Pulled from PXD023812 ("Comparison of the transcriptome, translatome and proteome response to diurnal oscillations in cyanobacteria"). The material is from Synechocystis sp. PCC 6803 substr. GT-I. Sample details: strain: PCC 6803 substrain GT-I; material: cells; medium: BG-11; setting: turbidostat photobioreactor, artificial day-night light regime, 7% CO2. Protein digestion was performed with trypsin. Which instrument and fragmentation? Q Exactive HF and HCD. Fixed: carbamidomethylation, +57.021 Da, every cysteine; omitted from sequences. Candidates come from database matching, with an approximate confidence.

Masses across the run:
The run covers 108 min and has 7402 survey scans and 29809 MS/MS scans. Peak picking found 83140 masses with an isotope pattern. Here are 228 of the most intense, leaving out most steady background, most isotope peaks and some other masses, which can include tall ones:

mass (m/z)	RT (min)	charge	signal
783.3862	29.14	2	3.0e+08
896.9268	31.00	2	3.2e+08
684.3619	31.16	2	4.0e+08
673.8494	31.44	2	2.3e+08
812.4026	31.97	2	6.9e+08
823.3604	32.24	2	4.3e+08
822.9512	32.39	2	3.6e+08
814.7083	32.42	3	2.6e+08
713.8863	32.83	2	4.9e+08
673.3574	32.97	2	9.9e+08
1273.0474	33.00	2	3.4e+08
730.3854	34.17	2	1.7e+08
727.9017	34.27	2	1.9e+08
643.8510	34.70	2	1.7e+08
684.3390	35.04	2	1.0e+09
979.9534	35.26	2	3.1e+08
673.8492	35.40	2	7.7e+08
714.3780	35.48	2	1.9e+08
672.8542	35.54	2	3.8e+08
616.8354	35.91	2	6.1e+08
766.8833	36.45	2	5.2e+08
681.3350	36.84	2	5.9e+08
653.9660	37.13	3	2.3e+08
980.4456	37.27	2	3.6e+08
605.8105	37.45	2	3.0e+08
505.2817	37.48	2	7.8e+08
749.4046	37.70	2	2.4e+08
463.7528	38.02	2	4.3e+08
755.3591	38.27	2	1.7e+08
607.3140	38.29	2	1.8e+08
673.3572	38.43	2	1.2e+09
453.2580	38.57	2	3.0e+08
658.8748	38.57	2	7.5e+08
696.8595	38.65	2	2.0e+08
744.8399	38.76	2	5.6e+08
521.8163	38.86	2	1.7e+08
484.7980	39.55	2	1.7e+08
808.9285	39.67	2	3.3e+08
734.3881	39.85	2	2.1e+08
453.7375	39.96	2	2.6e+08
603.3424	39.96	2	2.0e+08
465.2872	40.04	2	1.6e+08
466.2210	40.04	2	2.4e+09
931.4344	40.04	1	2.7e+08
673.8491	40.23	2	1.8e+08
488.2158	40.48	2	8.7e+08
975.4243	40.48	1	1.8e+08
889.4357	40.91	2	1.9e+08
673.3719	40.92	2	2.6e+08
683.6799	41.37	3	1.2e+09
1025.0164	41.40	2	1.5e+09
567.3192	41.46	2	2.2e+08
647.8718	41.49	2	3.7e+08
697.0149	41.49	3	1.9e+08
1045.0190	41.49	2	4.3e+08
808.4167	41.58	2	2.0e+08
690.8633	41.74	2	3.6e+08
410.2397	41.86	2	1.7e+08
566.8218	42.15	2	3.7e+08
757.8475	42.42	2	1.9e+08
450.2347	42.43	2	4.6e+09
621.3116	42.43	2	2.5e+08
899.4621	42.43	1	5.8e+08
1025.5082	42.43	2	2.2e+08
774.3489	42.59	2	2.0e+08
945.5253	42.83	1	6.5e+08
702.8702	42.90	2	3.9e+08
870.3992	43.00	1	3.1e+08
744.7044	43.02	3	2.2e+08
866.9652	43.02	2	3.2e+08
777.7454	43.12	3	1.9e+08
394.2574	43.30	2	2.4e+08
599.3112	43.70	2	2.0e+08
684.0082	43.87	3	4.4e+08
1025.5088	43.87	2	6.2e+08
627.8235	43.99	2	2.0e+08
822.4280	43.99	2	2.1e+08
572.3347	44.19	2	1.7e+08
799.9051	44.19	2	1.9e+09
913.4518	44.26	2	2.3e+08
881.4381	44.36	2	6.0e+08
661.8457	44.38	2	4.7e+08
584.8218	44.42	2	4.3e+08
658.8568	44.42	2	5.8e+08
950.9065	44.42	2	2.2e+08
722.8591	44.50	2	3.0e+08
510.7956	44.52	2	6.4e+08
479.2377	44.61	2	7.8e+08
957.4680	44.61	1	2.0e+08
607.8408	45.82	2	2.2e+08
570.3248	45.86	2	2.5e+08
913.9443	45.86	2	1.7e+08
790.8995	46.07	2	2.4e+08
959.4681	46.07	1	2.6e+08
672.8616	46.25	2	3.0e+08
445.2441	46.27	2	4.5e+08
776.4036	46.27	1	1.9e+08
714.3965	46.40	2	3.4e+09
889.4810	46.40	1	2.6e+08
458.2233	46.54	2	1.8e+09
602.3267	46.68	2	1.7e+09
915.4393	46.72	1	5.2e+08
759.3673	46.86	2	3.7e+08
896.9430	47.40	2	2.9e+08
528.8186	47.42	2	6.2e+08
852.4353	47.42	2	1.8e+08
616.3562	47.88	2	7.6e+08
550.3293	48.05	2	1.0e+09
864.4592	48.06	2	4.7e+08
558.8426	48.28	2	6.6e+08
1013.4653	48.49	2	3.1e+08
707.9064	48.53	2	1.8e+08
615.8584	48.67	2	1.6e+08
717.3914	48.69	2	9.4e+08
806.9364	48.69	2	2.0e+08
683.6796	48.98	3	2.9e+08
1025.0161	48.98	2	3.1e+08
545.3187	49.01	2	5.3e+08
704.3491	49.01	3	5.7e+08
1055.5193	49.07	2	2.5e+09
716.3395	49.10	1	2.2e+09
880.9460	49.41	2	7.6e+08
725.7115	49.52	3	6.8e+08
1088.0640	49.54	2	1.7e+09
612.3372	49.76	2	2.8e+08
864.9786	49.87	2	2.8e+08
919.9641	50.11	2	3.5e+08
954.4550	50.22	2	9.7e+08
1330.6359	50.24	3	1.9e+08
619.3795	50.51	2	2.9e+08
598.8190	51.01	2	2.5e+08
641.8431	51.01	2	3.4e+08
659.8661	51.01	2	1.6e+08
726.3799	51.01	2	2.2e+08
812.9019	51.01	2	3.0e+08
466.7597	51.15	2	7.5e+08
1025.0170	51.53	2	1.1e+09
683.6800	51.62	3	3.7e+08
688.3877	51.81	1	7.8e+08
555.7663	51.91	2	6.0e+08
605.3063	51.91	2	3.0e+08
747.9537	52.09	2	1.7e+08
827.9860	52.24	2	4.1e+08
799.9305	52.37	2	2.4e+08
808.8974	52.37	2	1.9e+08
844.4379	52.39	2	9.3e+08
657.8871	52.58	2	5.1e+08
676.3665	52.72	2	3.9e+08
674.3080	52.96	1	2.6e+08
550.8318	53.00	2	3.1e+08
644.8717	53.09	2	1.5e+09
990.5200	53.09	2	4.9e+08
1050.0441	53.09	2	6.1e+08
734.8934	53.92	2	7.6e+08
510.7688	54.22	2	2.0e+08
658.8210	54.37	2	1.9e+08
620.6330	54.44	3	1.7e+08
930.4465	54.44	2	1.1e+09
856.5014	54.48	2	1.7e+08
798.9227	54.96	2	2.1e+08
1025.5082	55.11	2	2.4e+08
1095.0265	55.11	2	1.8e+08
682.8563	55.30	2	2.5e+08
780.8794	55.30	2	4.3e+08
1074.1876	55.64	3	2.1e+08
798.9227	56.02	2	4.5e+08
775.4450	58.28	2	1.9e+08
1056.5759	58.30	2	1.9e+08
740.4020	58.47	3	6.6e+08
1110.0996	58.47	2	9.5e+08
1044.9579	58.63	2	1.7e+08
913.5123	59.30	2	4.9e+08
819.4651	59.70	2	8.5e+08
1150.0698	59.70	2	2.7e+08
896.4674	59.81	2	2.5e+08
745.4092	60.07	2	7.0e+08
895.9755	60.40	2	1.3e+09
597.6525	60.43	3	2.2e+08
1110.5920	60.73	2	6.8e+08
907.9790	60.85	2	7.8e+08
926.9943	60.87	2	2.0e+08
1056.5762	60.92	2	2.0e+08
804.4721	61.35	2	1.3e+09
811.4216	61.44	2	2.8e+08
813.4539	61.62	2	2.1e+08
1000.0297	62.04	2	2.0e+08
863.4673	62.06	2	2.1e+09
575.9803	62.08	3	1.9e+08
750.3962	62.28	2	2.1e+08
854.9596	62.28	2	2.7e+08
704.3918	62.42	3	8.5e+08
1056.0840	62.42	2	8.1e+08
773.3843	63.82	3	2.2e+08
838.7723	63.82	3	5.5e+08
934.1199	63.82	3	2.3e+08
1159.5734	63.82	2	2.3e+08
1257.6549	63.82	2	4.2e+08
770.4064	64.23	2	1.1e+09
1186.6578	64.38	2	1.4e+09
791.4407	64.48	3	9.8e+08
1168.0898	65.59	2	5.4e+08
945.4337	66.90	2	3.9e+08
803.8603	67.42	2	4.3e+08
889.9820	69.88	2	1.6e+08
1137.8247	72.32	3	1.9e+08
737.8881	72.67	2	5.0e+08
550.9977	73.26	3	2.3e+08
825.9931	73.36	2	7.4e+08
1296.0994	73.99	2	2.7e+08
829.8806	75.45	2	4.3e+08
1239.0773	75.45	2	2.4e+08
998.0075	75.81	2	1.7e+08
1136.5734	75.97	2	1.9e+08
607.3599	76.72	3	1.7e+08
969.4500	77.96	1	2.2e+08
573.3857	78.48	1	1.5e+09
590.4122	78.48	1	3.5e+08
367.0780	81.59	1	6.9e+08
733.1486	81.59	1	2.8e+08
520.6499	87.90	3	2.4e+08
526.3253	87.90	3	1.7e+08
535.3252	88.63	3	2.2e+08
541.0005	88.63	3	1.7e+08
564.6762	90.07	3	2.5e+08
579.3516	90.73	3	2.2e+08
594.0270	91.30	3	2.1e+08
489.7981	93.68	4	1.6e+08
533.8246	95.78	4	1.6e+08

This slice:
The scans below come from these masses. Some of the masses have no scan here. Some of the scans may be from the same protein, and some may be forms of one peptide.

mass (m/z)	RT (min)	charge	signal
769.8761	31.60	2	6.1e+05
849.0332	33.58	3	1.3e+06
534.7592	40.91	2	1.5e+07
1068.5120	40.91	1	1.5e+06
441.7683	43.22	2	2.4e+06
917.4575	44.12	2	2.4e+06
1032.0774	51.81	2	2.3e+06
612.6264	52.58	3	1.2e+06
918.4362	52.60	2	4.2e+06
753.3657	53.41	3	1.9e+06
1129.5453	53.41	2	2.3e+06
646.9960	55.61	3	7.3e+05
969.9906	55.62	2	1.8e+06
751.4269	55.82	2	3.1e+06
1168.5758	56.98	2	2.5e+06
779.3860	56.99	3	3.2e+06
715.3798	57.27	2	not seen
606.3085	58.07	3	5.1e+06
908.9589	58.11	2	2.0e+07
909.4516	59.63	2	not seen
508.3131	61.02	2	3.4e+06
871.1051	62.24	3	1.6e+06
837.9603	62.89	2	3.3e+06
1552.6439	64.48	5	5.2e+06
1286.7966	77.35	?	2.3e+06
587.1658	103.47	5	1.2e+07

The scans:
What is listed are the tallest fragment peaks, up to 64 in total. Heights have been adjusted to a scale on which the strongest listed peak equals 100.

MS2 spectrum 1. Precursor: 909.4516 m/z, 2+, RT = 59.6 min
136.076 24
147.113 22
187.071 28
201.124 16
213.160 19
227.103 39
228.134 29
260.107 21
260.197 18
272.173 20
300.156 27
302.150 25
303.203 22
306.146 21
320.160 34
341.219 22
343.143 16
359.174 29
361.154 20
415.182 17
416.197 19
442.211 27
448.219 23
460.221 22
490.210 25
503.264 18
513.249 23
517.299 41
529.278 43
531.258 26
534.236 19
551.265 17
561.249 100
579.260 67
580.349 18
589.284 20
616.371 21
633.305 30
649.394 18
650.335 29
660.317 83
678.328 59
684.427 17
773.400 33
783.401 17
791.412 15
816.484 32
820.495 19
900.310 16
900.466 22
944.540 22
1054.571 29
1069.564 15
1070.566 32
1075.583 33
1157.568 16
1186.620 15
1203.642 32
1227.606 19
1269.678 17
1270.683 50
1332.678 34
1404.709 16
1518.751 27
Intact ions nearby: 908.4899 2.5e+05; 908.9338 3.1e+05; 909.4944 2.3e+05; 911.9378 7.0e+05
Marked peaks:
- y1+ +K, 147.113
- y2+ +L, 260.197
- y4+ +EQ, 517.299
- y5+ +V, 616.371
- y7+ +SL, 816.484
- y8+ +Q, 944.540
- y9+ +M, 1075.583
- y10+ +Q, 1203.642
- y11+ +E, 1332.678
- y13+ +N[Deamidated]A, 1518.751
- b2+ +DA, 187.071
- b3+ +I, 300.156
- b4+ +N[Deamidated], 415.182
- y10-NH3+, 1186.620
- internal MQSL, 460.221
Assignment: DAIN[Deamidated]AEQMQSLVEQLK
Confidence: 98%
From: Septum site-determining protein MinD (minD, Q55900)

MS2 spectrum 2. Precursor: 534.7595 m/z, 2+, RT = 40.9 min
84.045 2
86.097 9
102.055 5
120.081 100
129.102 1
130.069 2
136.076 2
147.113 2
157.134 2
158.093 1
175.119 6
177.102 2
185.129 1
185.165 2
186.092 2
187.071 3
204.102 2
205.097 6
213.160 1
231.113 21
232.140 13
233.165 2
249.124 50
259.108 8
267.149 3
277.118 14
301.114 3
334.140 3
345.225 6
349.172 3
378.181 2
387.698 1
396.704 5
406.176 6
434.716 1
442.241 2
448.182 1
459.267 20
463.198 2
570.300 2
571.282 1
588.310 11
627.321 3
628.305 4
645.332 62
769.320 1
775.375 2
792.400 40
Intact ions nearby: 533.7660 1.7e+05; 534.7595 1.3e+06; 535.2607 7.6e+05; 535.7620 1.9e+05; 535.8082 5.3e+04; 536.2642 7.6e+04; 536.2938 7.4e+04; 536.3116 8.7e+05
Marked peaks:
- y1+ +R, 175.119
- y2+ +G, 232.140
- y3+ +L, 345.225
- y4+ +N, 459.267
- y5+ +E, 588.310
- y6+ +G, 645.332
- y7+ +F, 792.400
- y7++, 396.704
- b2+ +EF, 277.118
- y1-NH3+, 158.093
- y4-NH3+, 442.241
- y5-H2O+, 570.300
- y5-NH3+, 571.282
- y6-H2O+, 627.321
- y6-NH3+, 628.305
- y7-NH3+, 775.375
- y7-H2O++, 387.698
- b2-H2O+, 259.108
- b3-H2O+, 406.176
- b4-H2O+, 463.198
- a1+, 102.055
- a2+, 249.124
- internal FG-CO, 177.102
- internal GE, 187.071
- internal FG, 205.097
- internal GEN, 301.114
- internal FGE, 334.140
- internal FGEN, 448.182
- imm. E-H2O, 84.045
- imm. L/I, 86.097
- imm. F, 120.081
Assignment: EFFGENLGR
Confidence: 99%
From: Slr1610 protein (slr1610, P72888)

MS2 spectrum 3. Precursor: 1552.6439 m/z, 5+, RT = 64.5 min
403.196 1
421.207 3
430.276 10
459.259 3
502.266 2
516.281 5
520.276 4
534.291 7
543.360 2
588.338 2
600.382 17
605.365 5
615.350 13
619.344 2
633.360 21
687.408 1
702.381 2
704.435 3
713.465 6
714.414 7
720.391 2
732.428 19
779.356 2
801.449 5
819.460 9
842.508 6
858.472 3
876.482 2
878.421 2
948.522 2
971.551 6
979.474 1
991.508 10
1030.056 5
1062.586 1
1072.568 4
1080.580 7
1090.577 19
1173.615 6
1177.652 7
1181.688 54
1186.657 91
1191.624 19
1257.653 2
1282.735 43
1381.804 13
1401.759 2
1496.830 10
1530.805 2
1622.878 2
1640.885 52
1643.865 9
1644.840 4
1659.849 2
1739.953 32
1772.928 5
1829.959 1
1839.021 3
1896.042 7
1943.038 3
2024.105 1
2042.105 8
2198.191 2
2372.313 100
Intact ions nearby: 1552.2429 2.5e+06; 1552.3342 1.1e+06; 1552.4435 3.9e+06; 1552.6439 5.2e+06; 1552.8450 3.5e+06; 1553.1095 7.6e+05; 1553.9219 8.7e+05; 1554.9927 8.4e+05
Marked peaks: -
Assignment: unassigned

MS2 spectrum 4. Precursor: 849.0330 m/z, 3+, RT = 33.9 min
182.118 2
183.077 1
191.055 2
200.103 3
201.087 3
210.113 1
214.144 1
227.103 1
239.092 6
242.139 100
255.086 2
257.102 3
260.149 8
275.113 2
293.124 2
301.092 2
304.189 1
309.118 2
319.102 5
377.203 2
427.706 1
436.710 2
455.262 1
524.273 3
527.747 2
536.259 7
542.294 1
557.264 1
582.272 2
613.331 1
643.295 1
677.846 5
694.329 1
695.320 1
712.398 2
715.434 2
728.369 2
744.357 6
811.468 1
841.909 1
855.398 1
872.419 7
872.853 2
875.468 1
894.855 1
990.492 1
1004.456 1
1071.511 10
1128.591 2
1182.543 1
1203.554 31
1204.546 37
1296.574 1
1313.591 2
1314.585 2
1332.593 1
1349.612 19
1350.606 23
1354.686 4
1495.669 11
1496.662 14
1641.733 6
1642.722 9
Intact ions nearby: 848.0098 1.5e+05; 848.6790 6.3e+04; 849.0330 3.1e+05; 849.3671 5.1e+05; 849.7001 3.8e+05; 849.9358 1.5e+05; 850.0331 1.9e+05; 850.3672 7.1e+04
Marked peaks: -
Assignment: unassigned
Several fragments fit a peptide of similar m/z: ELTPESTEVVASPNPK (2+), giving y4+ 455.262, y5+ 542.294, y6+ 613.331, y7+ 712.398, y8+ 811.468, y11+ 1128.591, y13+ 1354.686

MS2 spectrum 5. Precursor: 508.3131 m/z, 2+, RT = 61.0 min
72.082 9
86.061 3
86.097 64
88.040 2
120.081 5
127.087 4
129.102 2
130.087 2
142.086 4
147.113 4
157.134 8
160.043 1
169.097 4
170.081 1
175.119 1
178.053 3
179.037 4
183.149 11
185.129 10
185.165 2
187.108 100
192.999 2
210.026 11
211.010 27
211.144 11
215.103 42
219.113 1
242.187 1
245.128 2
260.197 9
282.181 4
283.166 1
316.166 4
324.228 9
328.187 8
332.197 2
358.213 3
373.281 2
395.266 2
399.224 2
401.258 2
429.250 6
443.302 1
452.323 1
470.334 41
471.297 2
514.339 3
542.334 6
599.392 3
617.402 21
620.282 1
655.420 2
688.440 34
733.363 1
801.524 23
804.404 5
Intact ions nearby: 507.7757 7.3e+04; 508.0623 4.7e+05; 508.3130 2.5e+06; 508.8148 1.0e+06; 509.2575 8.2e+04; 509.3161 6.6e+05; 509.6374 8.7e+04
Marked peaks:
- y1+ +K, 147.113
- y2+ +L, 260.197
- y3+ +L, 373.281
- y4+ +P, 470.334
- y5+ +F, 617.402
- y6+ +A, 688.440
- y7+ +I, 801.524
- b2+ +DV, 215.103
- b3+ +I, 328.187
- b4+ +A, 399.224
- y1-H2O+, 129.102
- y1-NH3+, 130.087
- y2-H2O+, 242.187
- y4-H2O+, 452.323
- a1+, 88.040
- a2+, 187.108
- internal IA-CO, 157.134
- internal PL-CO, 183.149
- internal IA, 185.129
- internal PL, 211.144
- internal AF, 219.113
- internal FP, 245.128
- internal AFP, 316.166
- internal PLL, 324.228
- internal IAF, 332.197
- internal FPL, 358.213
- internal IAFP, 429.250
- internal FPLL, 471.297
- imm. V, 72.082
- imm. L/I, 86.097
- imm. F, 120.081
Assignment: DVIAFPLLK
Confidence: 99%
From: Lysine--tRNA ligase (lysS, P73443)

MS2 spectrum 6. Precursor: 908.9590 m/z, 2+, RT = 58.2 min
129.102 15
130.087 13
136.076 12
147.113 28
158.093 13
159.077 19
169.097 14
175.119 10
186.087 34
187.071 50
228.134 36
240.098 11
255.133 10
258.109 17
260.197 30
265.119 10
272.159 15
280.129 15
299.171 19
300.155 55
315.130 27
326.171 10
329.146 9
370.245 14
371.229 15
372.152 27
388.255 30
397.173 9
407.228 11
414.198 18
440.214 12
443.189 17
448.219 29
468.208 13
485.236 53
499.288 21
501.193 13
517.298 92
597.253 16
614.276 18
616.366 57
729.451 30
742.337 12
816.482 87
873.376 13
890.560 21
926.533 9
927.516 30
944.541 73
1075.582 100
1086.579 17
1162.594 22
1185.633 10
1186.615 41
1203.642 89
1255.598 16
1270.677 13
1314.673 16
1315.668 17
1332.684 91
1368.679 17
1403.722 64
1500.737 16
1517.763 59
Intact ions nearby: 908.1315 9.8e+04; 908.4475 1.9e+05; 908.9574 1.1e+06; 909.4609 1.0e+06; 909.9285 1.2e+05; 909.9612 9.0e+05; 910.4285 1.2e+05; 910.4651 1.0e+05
Against scan 1, this peptide measures about 0.99 Da lighter. Shared peaks include scan 1's y2+, y4+, y5+, y7+, y8+, y9+, y10+ and y11+. Shifted by that mass: that scan's b4+ to 414.198, y13+ to 1517.763.
Marked peaks:
- y1+ +K, 147.113
- y2+ +L, 260.197
- y3+ +Q, 388.255
- y4+ +E, 517.298
- y5+ +V, 616.366
- y6+ +L, 729.451
- y7+ +S, 816.482
- y8+ +Q, 944.541
- y9+ +M, 1075.582
- y10+ +Q, 1203.642
- y11+ +E, 1332.684
- y12+ +A, 1403.722
- y13+ +N, 1517.763
- b2+ +DA, 187.071
- b3+ +I, 300.155
- b4+ +N, 414.198
- b5+ +A, 485.236
- b6+ +E, 614.276
- b7+ +Q, 742.337
- b8+ +M, 873.376
- y1-H2O+, 129.102
- y1-NH3+, 130.087
- y3-H2O+, 370.245
- y3-NH3+, 371.229
- y4-H2O+, 499.288
- y8-H2O+, 926.533
- y8-NH3+, 927.516
- y10-H2O+, 1185.633
- y10-NH3+, 1186.615
- y11-H2O+, 1314.673
- y11-NH3+, 1315.668
- y13-NH3+, 1500.737
- b4-NH3+, 397.173
- b5-NH3+, 468.208
- b6-NH3+, 597.253
- a2+, 159.077
- a3+, 272.159
- internal NA-CO, 158.093
- internal NA, 186.087
- internal IN, 228.134
- internal EQ-H2O, 240.098
- internal EQ, 258.109
- internal AIN, 299.171
- internal NAE, 315.130
- internal AEQ, 329.146
- internal NAEQ, 443.189
Assignment: DAINAEQMQSLVEQLK
Confidence: 99%
From: Septum site-determining protein MinD (minD, Q55900)

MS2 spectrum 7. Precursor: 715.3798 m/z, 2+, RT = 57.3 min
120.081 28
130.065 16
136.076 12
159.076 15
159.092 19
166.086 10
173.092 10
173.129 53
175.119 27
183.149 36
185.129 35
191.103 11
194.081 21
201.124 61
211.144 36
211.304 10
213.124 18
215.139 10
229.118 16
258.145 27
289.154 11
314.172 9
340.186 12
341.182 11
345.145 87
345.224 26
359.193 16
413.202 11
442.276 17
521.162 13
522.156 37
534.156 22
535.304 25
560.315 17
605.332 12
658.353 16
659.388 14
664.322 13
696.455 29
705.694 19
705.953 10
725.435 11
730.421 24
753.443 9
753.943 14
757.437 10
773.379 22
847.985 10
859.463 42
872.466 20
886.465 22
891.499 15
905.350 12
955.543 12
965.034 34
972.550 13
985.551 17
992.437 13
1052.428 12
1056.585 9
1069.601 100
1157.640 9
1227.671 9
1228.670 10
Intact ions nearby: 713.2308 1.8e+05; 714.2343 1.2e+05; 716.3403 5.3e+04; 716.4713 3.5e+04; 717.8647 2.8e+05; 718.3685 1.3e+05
Marked peaks:
- y1+ +R, 175.119
- y3+ +GL, 345.224
- y6+ +SPE, 658.353
- y7+ +N[Deamidated], 773.379
- y8+ +L, 886.465
- b2+ +DI, 229.118
- b4-H2O+, 413.202
- a2+, 201.124
Assignment: DITTLLN[Deamidated]SPEGLR
Confidence: 80%
Other candidates: none of these (20%)
From: Adenine phosphoribosyltransferase (apt, P73935), if the peptide is right

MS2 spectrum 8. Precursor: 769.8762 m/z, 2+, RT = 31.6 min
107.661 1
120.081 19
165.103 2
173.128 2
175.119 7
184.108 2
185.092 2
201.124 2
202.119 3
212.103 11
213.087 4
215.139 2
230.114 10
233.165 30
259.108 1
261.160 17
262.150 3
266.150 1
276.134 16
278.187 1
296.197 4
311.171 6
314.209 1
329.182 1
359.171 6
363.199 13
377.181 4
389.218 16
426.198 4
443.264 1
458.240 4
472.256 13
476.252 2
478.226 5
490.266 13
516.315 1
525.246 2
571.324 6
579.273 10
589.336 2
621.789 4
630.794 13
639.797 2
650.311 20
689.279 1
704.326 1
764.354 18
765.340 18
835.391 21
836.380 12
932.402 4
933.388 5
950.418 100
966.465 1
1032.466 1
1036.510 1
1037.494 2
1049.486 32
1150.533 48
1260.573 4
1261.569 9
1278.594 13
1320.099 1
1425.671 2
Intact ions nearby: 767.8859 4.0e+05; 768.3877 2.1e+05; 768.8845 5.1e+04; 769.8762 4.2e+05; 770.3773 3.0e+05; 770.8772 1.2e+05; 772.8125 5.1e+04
Marked peaks:
- y1+ +R, 175.119
- y2+ +S, 262.150
- y3+ +T, 363.199
- y4+ +D, 478.226
- y5+ +T, 579.273
- y6+ +A, 650.311
- y7+ +N[Deamidated], 765.340
- y8+ +A, 836.380
- y9+ +N, 950.418
- y10+ +V, 1049.486
- y10++, 525.246
- y11+ +T, 1150.533
- y12+ +Q, 1278.594
- y12++, 639.797
- y13+ +F, 1425.671
- b2+ +IF, 261.160
- b3+ +Q, 389.218
- b4+ +T, 490.266
- b5+ +V, 589.336
- y9-H2O+, 932.402
- y9-NH3+, 933.388
- y10-NH3+, 1032.466
- y12-NH3+, 1261.569
- y12-H2O++, 630.794
- y13-H2O++, 704.326
- b4-H2O+, 472.256
- b5-H2O+, 571.324
- b12-NH3+, 1260.573
- a2+, 233.165
- internal TV-CO, 173.128
- internal TV, 201.124
- internal QT-CO, 202.119
- internal QT-H2O, 212.103
- internal QT, 230.114
- internal FQ, 276.134
- internal QTV-H2O, 311.171
- internal QTV, 329.182
- internal FQT-H2O, 359.171
- internal FQT, 377.181
- internal FQTV, 476.252
- imm. F, 120.081
Assignment: IFQTVNAN[Deamidated]ATDTSR
Confidence: 75%
Other candidates: IFQTVN[Deamidated]ANATDTSR (25%)
Localization is not certain.
From: Slr1087 protein (slr1087, P72923)

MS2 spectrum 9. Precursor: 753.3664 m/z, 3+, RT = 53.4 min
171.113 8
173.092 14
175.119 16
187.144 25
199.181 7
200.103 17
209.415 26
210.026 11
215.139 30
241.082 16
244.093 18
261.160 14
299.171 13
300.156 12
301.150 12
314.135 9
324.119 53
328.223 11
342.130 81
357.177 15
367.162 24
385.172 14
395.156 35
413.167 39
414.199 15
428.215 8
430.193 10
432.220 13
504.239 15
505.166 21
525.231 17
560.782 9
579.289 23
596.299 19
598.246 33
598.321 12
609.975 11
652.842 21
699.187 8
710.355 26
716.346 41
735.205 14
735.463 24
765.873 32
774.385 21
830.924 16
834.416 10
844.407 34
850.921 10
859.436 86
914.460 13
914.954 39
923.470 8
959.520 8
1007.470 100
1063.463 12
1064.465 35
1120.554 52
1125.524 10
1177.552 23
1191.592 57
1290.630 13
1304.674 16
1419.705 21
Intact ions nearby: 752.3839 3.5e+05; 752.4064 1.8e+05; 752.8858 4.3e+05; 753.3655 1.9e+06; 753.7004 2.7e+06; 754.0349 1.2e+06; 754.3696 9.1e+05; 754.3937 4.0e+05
Marked peaks:
- y1+ +R, 175.119
- y3+ +QE, 432.220
- y4+ +F, 579.289
- y5+ +H, 716.346
- y6+ +Q, 844.407
- y7+ +Y, 1007.470
- y7++, 504.239
- y8+ +I, 1120.554
- y8++, 560.782
- y9+ +A, 1191.592
- y9++, 596.299
- y10+ +L, 1304.674
- y10++, 652.842
- y11+ +D, 1419.705
- y11++, 710.355
- y12++ +Q, 774.385
- y13++ +L, 830.924
- y14++ +G, 859.436
- y15++ +Q, 923.470
- b2+ +[Gln->pyro-Glu]-QE, 241.082
- b3+ +T, 342.130
- b4+ +A, 413.167
- b6+ +QG, 598.246
- y12-NH3++, 765.873
- y14-NH3++, 850.921
- y15-H2O++, 914.460
- y15-NH3++, 914.954
- b3-H2O+, 324.119
- b4-H2O+, 395.156
- a3+, 314.135
- a4+, 385.172
- internal GL, 171.113
- internal TA, 173.092
- internal AQ, 200.103
- internal QD, 244.093
- internal QGL, 299.171
- internal DLA, 300.156
- internal TAQ, 301.150
- internal LQD, 357.177
- internal GLQD, 414.199
- internal QDLA, 428.215
- internal ETAQ, 430.193
Assignment: [Gln->pyro-Glu]-QETAQGLQDLAIYQHFQER
Confidence: 99%
From: Slr1610 protein (slr1610, P72888)

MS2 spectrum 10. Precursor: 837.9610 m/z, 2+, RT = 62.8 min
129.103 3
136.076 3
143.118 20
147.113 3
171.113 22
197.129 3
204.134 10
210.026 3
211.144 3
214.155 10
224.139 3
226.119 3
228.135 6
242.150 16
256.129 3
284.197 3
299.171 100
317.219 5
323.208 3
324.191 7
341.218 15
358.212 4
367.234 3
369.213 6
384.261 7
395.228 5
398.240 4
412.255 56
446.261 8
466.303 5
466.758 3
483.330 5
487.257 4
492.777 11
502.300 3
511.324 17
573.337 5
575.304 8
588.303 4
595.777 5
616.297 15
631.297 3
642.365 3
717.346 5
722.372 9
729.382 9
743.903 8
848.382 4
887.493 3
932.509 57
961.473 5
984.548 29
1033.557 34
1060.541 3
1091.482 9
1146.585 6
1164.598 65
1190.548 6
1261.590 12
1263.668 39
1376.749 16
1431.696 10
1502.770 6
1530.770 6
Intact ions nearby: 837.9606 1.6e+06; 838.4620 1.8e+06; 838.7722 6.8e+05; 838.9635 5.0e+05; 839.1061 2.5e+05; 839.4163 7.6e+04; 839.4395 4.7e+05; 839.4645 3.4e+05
Marked peaks:
- y1+ +K, 147.113
- y2+ +G, 204.134
- y3+ +I, 317.219
- y4+ +E, 446.261
- y5+ +E, 575.304
- y6+ +F, 722.372
- y8+ +PL, 932.509
- y8++, 466.758
- y9+ +T, 1033.557
- y10+ +M, 1164.598
- y11+ +V, 1263.668
- y12+ +L, 1376.749
- b2+ +AV, 171.113
- b3+ +Q, 299.171
- b4+ +L, 412.255
- b5+ +V, 511.324
- b6+ +M, 642.365
- y1-H2O+, 129.103
- y10-H2O+, 1146.585
- y13-H2O++, 743.903
- b4-NH3+, 395.228
- a2+, 143.118
- a4+, 384.261
- a5+, 483.330
- internal PL, 211.144
- internal QL-CO, 214.155
- internal VQ, 228.135
- internal QL, 242.150
- internal VQL, 341.218
- internal PLF, 358.212
- internal PLFE, 487.257
- internal PLFEE, 616.297
- internal PLFEEI, 729.382
Assignment: AVQLVMTPLFEEIGK
Confidence: 99%
From: Sll0981 protein (sll0981, P73153)

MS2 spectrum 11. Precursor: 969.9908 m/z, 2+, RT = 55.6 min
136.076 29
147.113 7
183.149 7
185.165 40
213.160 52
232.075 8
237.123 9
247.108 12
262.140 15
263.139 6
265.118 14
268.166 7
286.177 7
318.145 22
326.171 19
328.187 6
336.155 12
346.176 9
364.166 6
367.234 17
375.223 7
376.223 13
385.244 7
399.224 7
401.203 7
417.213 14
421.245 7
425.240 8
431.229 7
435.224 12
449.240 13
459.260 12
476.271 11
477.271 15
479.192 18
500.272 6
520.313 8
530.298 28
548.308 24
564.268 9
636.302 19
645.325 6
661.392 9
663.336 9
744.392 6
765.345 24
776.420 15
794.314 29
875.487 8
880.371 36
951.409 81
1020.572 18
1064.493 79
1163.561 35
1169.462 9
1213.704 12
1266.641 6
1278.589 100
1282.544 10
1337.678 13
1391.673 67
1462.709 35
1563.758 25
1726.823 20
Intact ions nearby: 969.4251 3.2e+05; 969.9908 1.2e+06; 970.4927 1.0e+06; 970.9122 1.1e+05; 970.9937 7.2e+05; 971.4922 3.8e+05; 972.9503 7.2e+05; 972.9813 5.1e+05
Marked peaks:
- y1+ +K, 147.113
- y2+ +D, 262.140
- y3+ +I, 375.223
- y4+ +T, 476.271
- y5+ +C, 636.302
- y6+ +E, 765.345
- y7+ +D, 880.371
- y8+ +A, 951.409
- y9+ +L, 1064.493
- y10+ +V, 1163.561
- y11+ +D, 1278.589
- y12+ +I, 1391.673
- y13+ +A, 1462.709
- y14+ +T, 1563.758
- y15+ +Y, 1726.823
- b2+ +IV, 213.160
- b3+ +Y, 376.223
- b4+ +T, 477.271
- b5+ +A, 548.308
- b6+ +I, 661.392
- b7+ +D, 776.420
- b8+ +V, 875.487
- b4-H2O+, 459.260
- b5-H2O+, 530.298
- a2+, 185.165
- a5+, 520.313
- internal YT-CO, 237.123
- internal YT-H2O, 247.108
- internal VY, 263.139
- internal YT, 265.118
- internal TAI-H2O, 268.166
- internal TAI, 286.177
- internal YTA-H2O, 318.145
- internal IDV, 328.187
- internal YTA, 336.155
- internal AIDV, 399.224
- internal TAID, 401.203
- internal VYTA, 435.224
- internal YTAI, 449.240
- imm. Y, 136.076
Assignment: IVYTAIDVLADECTIDK
Confidence: 99%
From: Septum site-determining protein MinD (minD, Q55900)

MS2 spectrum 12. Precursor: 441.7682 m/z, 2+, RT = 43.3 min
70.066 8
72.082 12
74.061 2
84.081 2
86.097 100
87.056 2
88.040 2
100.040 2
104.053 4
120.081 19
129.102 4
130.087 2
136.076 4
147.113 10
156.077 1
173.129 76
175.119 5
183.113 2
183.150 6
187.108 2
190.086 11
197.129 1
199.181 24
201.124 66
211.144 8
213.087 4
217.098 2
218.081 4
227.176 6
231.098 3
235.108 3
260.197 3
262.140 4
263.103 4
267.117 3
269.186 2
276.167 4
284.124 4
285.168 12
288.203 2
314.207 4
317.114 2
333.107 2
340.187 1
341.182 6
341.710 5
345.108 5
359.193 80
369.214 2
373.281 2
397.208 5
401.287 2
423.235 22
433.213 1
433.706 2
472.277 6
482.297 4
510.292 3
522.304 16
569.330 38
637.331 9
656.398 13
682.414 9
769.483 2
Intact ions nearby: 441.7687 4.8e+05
Marked peaks:
- y1+ +K, 147.113
- y2+ +D, 262.140
- y3+ +P, 359.193
- y4+ +L, 472.277
- y5+ +P, 569.330
- y5++, 285.168
- y6+ +L, 682.414
- y6++, 341.710
- b2+ +SL, 201.124
- b3+ +L, 314.207
- y1-H2O+, 129.102
- y1-NH3+, 130.087
- y3-H2O+, 341.182
- b2-H2O+, 183.113
- a2+, 173.129
- internal LP-CO, 183.150
- internal LL-CO, 199.181
- internal LP, 211.144
- internal PD, 213.087
- internal LL, 227.176
- imm. P, 70.066
- imm. K-NH3, 84.081
- imm. L/I, 86.097
- imm. D, 88.040
Assignment: SLLPLPDK
Confidence: 99%
From: Lysine--tRNA ligase (lysS, P73443)

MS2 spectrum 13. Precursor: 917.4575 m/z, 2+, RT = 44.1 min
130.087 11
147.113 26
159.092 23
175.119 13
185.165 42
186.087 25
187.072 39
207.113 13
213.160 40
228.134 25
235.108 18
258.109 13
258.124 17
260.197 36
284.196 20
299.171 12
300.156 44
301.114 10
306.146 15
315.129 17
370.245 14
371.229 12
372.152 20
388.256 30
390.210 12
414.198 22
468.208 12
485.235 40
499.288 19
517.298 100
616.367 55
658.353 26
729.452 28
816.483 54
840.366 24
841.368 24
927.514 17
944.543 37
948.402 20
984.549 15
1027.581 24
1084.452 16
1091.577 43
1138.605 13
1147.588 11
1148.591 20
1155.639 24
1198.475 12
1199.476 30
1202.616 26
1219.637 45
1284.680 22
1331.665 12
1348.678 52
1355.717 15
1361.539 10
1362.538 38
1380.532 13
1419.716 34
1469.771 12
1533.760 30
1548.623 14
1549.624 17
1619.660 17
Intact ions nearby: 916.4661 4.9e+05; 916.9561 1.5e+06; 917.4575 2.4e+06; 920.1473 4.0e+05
Marked peaks:
- y1+ +K, 147.113
- y2+ +L, 260.197
- y3+ +Q, 388.256
- y4+ +E, 517.298
- y5+ +V, 616.367
- y6+ +L, 729.452
- y7+ +S, 816.483
- y8+ +Q, 944.543
- y9+ +M[Oxidation], 1091.577
- y10+ +Q, 1219.637
- y11+ +E, 1348.678
- y12+ +A, 1419.716
- y13+ +N, 1533.760
- b2+ +DA, 187.072
- b3+ +I, 300.156
- b4+ +N, 414.198
- b5+ +A, 485.235
- y1-NH3+, 130.087
- y3-H2O+, 370.245
- y3-NH3+, 371.229
- y4-H2O+, 499.288
- y8-NH3+, 927.514
- y9-CH4SO+, 1027.581
- y10-CH4SO+, 1155.639
- y10-NH3+, 1202.616
- y11-CH4SO+, 1284.680
- y12-CH4SO+, 1355.717
- b5-NH3+, 468.208
- internal LV-CO, 185.165
- internal NA, 186.087
- internal LV, 213.160
- internal IN, 228.134
- internal EQ, 258.109
- internal AIN, 299.171
- internal NAE, 315.129
Assignment: DAINAEQM[Oxidation]QSLVEQLK with an M+1 precursor
Confidence: 99%
From: Septum site-determining protein MinD (minD, Q55900)

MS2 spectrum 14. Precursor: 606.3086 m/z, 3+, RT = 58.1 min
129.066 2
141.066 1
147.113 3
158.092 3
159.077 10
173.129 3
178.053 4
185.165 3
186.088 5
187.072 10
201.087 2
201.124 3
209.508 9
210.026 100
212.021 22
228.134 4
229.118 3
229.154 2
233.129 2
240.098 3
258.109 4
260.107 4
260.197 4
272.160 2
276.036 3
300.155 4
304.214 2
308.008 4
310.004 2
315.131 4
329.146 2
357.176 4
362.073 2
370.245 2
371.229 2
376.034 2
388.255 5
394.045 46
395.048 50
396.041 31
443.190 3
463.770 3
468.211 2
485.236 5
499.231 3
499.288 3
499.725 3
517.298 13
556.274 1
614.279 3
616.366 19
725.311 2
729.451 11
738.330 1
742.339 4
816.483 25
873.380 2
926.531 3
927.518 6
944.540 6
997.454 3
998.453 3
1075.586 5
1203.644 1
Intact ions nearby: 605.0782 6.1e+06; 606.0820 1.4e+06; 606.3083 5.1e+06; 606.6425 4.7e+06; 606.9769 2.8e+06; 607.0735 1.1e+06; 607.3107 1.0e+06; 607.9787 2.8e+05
Same neutral mass as scan 6, in a different charge state and at about the same time. The peaks in common include that scan's y3+, y4+, y5+, y6+, y7+, y8+, y9+ and y10+.
Marked peaks:
- y1+ +K, 147.113
- y2+ +L, 260.197
- y3+ +Q, 388.255
- y4+ +E, 517.298
- y5+ +V, 616.366
- y6+ +L, 729.451
- y7+ +S, 816.483
- y8+ +Q, 944.540
- y9+ +M, 1075.586
- y10+ +Q, 1203.644
- b2+ +DA, 187.072
- b3+ +I, 300.155
- b5+ +NA, 485.236
- b6+ +E, 614.279
- b7+ +Q, 742.339
- b8+ +M, 873.380
- y3-H2O+, 370.245
- y3-NH3+, 371.229
- y4-H2O+, 499.288
- y8-H2O+, 926.531
- y8-NH3+, 927.518
- y8-H2O++, 463.770
- b5-NH3+, 468.211
- b7-NH3+, 725.311
- a2+, 159.077
- a3+, 272.160
- internal NAE, 315.131
- internal AEQ, 329.146
- internal VEQ, 357.176
- internal NAEQ, 443.190
Assignment: DAINAEQMQSLVEQLK
Confidence: 99%
From: Septum site-determining protein MinD (minD, Q55900)

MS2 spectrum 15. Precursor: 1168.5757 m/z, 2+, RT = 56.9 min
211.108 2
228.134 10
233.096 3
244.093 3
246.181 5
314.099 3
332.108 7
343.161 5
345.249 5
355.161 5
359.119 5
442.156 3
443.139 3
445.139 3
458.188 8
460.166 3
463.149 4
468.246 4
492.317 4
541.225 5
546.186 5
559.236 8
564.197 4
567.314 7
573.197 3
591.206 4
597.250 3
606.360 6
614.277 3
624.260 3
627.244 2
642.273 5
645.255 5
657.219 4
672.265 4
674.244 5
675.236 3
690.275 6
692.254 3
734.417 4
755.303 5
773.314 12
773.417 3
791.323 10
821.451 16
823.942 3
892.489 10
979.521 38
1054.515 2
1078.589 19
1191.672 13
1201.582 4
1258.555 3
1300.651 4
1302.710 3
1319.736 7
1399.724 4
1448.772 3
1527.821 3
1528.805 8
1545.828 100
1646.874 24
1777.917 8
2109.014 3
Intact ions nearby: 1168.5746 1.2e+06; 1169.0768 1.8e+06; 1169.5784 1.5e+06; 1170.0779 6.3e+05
Marked peaks:
- y2+ +VK, 246.181
- y3+ +V, 345.249
- y4+ +F, 492.317
- y5+ +N, 606.360
- y6+ +Q, 734.417
- y7+ +S, 821.451
- y8+ +A, 892.489
- y9+ +S, 979.521
- y10+ +V, 1078.589
- y11+ +L, 1191.672
- y12+ +Q, 1319.736
- y13+ +E, 1448.772
- y14+ +P, 1545.828
- y14++, 773.417
- y15+ +T, 1646.874
- y15++, 823.942
- y16+ +M, 1777.917
- y19+ +DDT, 2109.014
- b2+ +VQ, 228.134
- b3+ +D, 343.161
- b4+ +D, 458.188
- b5+ +T, 559.236
- b6+ +M, 690.275
- b7+ +T, 791.323
- b11+, 1258.555
- y12-NH3+, 1302.710
- y14-H2O+, 1527.821
- y14-NH3+, 1528.805
- b2-NH3+, 211.108
- b5-H2O+, 541.225
- b6-H2O+, 672.265
- b7-H2O+, 773.314
- internal TM, 233.096
- internal QD, 244.093
- internal DDT-H2O, 314.099
- internal DDT, 332.108
- internal PEQ, 355.161
- internal QDD, 359.119
- internal QDDT, 460.166
- internal DDTM, 463.149
- internal PEQL, 468.246
- internal PEQLV, 567.314
Assignment: VQDDTMTPEQLVSASQNFVVK
Confidence: 99%
From: Exopolysaccharide export protein (epsB, P72877)

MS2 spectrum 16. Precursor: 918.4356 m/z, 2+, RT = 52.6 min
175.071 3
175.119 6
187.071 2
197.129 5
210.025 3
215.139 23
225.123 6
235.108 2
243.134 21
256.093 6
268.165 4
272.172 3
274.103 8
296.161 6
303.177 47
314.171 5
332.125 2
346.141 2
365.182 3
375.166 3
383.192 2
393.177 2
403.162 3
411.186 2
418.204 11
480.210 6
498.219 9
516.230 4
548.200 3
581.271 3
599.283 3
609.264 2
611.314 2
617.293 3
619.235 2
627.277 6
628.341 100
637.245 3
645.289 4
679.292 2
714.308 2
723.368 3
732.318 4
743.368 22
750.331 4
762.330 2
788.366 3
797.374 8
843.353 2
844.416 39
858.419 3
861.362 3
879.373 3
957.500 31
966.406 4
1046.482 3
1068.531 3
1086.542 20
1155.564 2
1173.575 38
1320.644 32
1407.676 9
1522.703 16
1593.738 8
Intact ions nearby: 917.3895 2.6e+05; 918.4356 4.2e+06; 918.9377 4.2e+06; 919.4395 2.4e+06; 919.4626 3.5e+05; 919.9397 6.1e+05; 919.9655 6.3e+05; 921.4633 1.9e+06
Marked peaks:
- y1+ +R, 175.119
- y2+ +Q, 303.177
- y3+ +D, 418.204
- y5+ +PI, 628.341
- y6+ +D, 743.368
- y7+ +T, 844.416
- y8+ +L, 957.500
- y9+ +E, 1086.542
- y10+ +S, 1173.575
- y11+ +F, 1320.644
- y12+ +S, 1407.676
- y13+ +N[Deamidated], 1522.703
- y14+ +A, 1593.738
- y14++, 797.374
- b2+ +EL, 243.134
- b3+ +A, 314.171
- b5+ +N[Deamidated]S, 516.230
- b7+ +FS, 750.331
- b8+ +E, 879.373
- y5-NH3+, 611.314
- y9-H2O+, 1068.531
- y10-H2O+, 1155.564
- y14-H2O++, 788.366
- b2-H2O+, 225.123
- b3-H2O+, 296.161
- b4-H2O+, 411.186
- b5-H2O+, 498.219
- b6-H2O+, 645.289
- b7-H2O+, 732.318
- b8-H2O+, 861.362
- a2+, 215.139
- internal AN[Deamidated], 187.071
- internal SF, 235.108
- internal AN[Deamidated]S-H2O, 256.093
- internal AN[Deamidated]S, 274.103
Assignment: ELAN[Deamidated]SFSELTDPIDQR
Confidence: 99%
From: Lysine--tRNA ligase (lysS, P73443)

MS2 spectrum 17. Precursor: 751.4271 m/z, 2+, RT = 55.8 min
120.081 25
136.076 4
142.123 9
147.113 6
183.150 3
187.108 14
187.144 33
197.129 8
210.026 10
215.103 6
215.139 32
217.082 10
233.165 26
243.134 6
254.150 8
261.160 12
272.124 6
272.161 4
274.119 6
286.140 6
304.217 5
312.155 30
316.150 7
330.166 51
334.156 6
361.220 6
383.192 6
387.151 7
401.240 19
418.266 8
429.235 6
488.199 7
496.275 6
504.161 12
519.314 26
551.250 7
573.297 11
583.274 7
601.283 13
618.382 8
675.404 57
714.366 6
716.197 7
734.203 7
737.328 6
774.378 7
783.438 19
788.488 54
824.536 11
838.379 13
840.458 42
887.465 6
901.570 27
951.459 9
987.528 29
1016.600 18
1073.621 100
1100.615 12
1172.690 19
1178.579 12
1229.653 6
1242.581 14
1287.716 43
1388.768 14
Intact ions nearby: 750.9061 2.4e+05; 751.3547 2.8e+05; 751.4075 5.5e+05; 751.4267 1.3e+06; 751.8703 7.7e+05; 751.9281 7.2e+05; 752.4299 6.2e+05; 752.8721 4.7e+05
Marked peaks:
- y1+ +K, 147.113
- y4+ +GTL, 418.266
- y5+ +T, 519.314
- y6+ +V, 618.382
- y7+ +G, 675.404
- y8+ +L, 788.488
- y9+ +I, 901.570
- y10+ +D, 1016.600
- y11+ +G, 1073.621
- y12+ +V, 1172.690
- y13+ +D, 1287.716
- y14+ +T, 1388.768
- b2+ +IT, 215.139
- b3+ +D, 330.166
- b4+ +V, 429.235
- b6+ +GD, 601.283
- b7+ +I, 714.366
- y4-NH3+, 401.240
- b2-H2O+, 197.129
- b3-H2O+, 312.155
- b6-H2O+, 583.274
- a2+, 187.144
- internal DV-CO, 187.108
- internal DV, 215.103
- internal TD, 217.082
- internal GTL-H2O, 254.150
- internal DVG, 272.124
- internal GTL, 272.161
- internal GDI, 286.140
- internal TDV, 316.150
- internal DVGD, 387.151
Assignment: ITDVGDILGVTGTLK
Confidence: 99%
From: Lysine--tRNA ligase (lysS, P73443)

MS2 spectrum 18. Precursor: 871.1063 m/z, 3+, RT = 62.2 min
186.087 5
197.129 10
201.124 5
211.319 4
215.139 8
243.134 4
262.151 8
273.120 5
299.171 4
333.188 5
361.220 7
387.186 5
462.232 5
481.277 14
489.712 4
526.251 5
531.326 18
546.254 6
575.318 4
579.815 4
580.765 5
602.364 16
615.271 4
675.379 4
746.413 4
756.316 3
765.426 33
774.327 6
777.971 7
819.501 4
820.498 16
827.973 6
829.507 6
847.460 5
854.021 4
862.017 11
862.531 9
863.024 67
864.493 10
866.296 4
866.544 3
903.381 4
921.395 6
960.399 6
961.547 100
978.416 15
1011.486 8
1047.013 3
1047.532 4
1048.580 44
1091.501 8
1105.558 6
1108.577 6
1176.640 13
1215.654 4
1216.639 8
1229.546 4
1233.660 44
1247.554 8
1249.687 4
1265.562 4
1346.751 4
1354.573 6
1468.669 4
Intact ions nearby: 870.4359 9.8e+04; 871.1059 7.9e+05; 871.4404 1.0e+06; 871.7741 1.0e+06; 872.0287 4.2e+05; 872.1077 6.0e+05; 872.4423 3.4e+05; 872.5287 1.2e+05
Marked peaks:
- y2+ +SR, 262.151
- y3+ +V, 361.220
- y5+ +GL, 531.326
- y6+ +A, 602.364
- y7+ +Y, 765.426
- y8+ +V, 864.493
- y9+ +P, 961.547
- y9++, 481.277
- y10+ +S, 1048.580
- y11+ +Q, 1176.640
- y12+ +G, 1233.660
- y13+ +L, 1346.751
- b4+, 387.186
- b8+, 774.327
- b9+ +F, 921.395
- b10+ +G, 978.416
- b11+ +L, 1091.501
- b13+ +SS, 1265.562
- y8-NH3+, 847.460
- y11-H2O++, 579.815
- y12-H2O+, 1215.654
- y12-NH3+, 1216.639
- y21-NH3++, 1047.532
- b8-H2O+, 756.316
- b9-H2O+, 903.381
- b10-H2O+, 960.399
- b13-H2O+, 1247.554
- internal GQ, 186.087
- internal PV, 197.129
- internal LS, 201.124
- internal GQS, 273.120
- internal LGQ, 299.171
Assignment: TGIDNN[Deamidated]SAFGLSSLGQSPVYAGLVSR
Confidence: 50%
Other candidates: TGIDN[Deamidated]NSAFGLSSLGQSPVYAGLVSR (35%); none of these (15%)
Localization is not certain.
From: Exopolysaccharide export protein (epsB, P72877)

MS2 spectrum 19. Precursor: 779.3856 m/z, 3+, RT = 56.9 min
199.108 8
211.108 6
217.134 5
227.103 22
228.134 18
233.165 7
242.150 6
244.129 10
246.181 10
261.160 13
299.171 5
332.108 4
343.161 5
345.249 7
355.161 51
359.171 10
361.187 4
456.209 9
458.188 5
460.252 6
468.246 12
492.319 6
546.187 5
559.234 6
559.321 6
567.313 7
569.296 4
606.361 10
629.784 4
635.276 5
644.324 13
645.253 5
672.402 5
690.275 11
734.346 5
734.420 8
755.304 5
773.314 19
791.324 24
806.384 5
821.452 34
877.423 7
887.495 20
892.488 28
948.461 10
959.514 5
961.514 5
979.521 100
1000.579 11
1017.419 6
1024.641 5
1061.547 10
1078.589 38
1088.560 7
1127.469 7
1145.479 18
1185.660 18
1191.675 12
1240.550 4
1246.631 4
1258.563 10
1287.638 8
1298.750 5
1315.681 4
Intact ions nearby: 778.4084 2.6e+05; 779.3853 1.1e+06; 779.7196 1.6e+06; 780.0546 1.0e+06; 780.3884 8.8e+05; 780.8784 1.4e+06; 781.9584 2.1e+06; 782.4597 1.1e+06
The same neutral mass as scan 15, at another charge and at about the same time. The peaks in common include scan 15's y4+, y5+, y6+, y7+, y8+, y9+, y10+ and y11+.
Marked peaks:
- y2+ +VK, 246.181
- y3+ +V, 345.249
- y4+ +F, 492.319
- y5+ +N, 606.361
- y6+ +Q, 734.420
- y7+ +S, 821.452
- y8+ +A, 892.488
- y9+ +S, 979.521
- y10+ +V, 1078.589
- y11+ +L, 1191.675
- b2+ +VQ, 228.134
- b3+ +D, 343.161
- b4+ +D, 458.188
- b5+ +T, 559.234
- b6+ +M, 690.275
- b7+ +T, 791.324
- b9+ +PE, 1017.419
- b10+ +Q, 1145.479
- b11+ +L, 1258.563
- y9-H2O+, 961.514
- b2-NH3+, 211.108
- b7-H2O+, 773.314
- b10-H2O+, 1127.469
- b11-H2O+, 1240.550
- internal TP, 199.108
- internal PE, 227.103
- internal QL, 242.150
- internal DDT, 332.108
- internal PEQ, 355.161
- internal NFV, 361.187
- internal TPEQ, 456.209
- internal PEQL, 468.246
- internal PEQLV, 567.313
Assignment: VQDDTMTPEQLVSASQNFVVK
Confidence: 99%
From: Exopolysaccharide export protein (epsB, P72877)

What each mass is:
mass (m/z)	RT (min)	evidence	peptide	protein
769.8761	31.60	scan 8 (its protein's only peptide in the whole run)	IFQTVNAN[Deamidated]ATDTSR (site uncertain)	Slr1087 protein (P72923) (rests on one peptide)
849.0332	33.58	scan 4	no label	-
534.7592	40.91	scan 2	EFFGENLGR	Slr1610 protein (P72888)
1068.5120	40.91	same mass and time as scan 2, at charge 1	EFFGENLGR	Slr1610 protein (P72888)
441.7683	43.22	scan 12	SLLPLPDK	lysS
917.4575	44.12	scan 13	DAINAEQM[Oxidation]QSLVEQLK with an M+1 precursor	minD
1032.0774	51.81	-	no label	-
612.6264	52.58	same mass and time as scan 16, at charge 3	ELAN[Deamidated]SFSELTDPIDQR	lysS
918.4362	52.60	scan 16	ELAN[Deamidated]SFSELTDPIDQR	lysS
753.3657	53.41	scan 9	[Gln->pyro-Glu]-QETAQGLQDLAIYQHFQER	Slr1610 protein (P72888)
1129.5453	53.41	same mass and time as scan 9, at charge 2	[Gln->pyro-Glu]-QETAQGLQDLAIYQHFQER	Slr1610 protein (P72888)
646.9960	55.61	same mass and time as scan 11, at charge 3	IVYTAIDVLADECTIDK	minD
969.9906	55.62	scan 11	IVYTAIDVLADECTIDK	minD
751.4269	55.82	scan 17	ITDVGDILGVTGTLK	lysS
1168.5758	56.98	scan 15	VQDDTMTPEQLVSASQNFVVK	epsB
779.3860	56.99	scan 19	VQDDTMTPEQLVSASQNFVVK	epsB
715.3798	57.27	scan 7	DITTLLN[Deamidated]SPEGLR (uncertain)	apt, if the peptide is right
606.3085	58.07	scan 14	DAINAEQMQSLVEQLK	minD
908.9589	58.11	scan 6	DAINAEQMQSLVEQLK	minD
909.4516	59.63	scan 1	DAIN[Deamidated]AEQMQSLVEQLK	minD
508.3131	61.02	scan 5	DVIAFPLLK	lysS
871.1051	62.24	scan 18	TGIDNN[Deamidated]SAFGLSSLGQSPVYAGLVSR (site uncertain)	epsB
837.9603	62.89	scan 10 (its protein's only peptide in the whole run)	AVQLVMTPLFEEIGK	Sll0981 protein (P73153) (rests on one peptide)
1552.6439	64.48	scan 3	no label	-
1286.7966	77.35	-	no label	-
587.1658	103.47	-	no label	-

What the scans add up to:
- Scans 1, 6, 11, 13 and 14: 2 peptides of Septum site-determining protein MinD (minD, Q55900). These scans cover residues 56-72 and 95-110 of its 266 residues.
- Scans 2 and 9: 2 peptides of Slr1610 protein (slr1610, P72888). These scans cover residues 172-180 and 299-317 of its 433 residues.
- Scans 5, 12, 16 and 17: 4 peptides of Lysine--tRNA ligase (lysS, P73443). These scans cover residues 115-129, 149-156, 422-437 and 494-502 of its 510 residues.
- Scans 15, 18 and 19: 2 peptides of Exopolysaccharide export protein (epsB, P72877). These scans cover residues 266-291 and 636-656 of its 756 residues.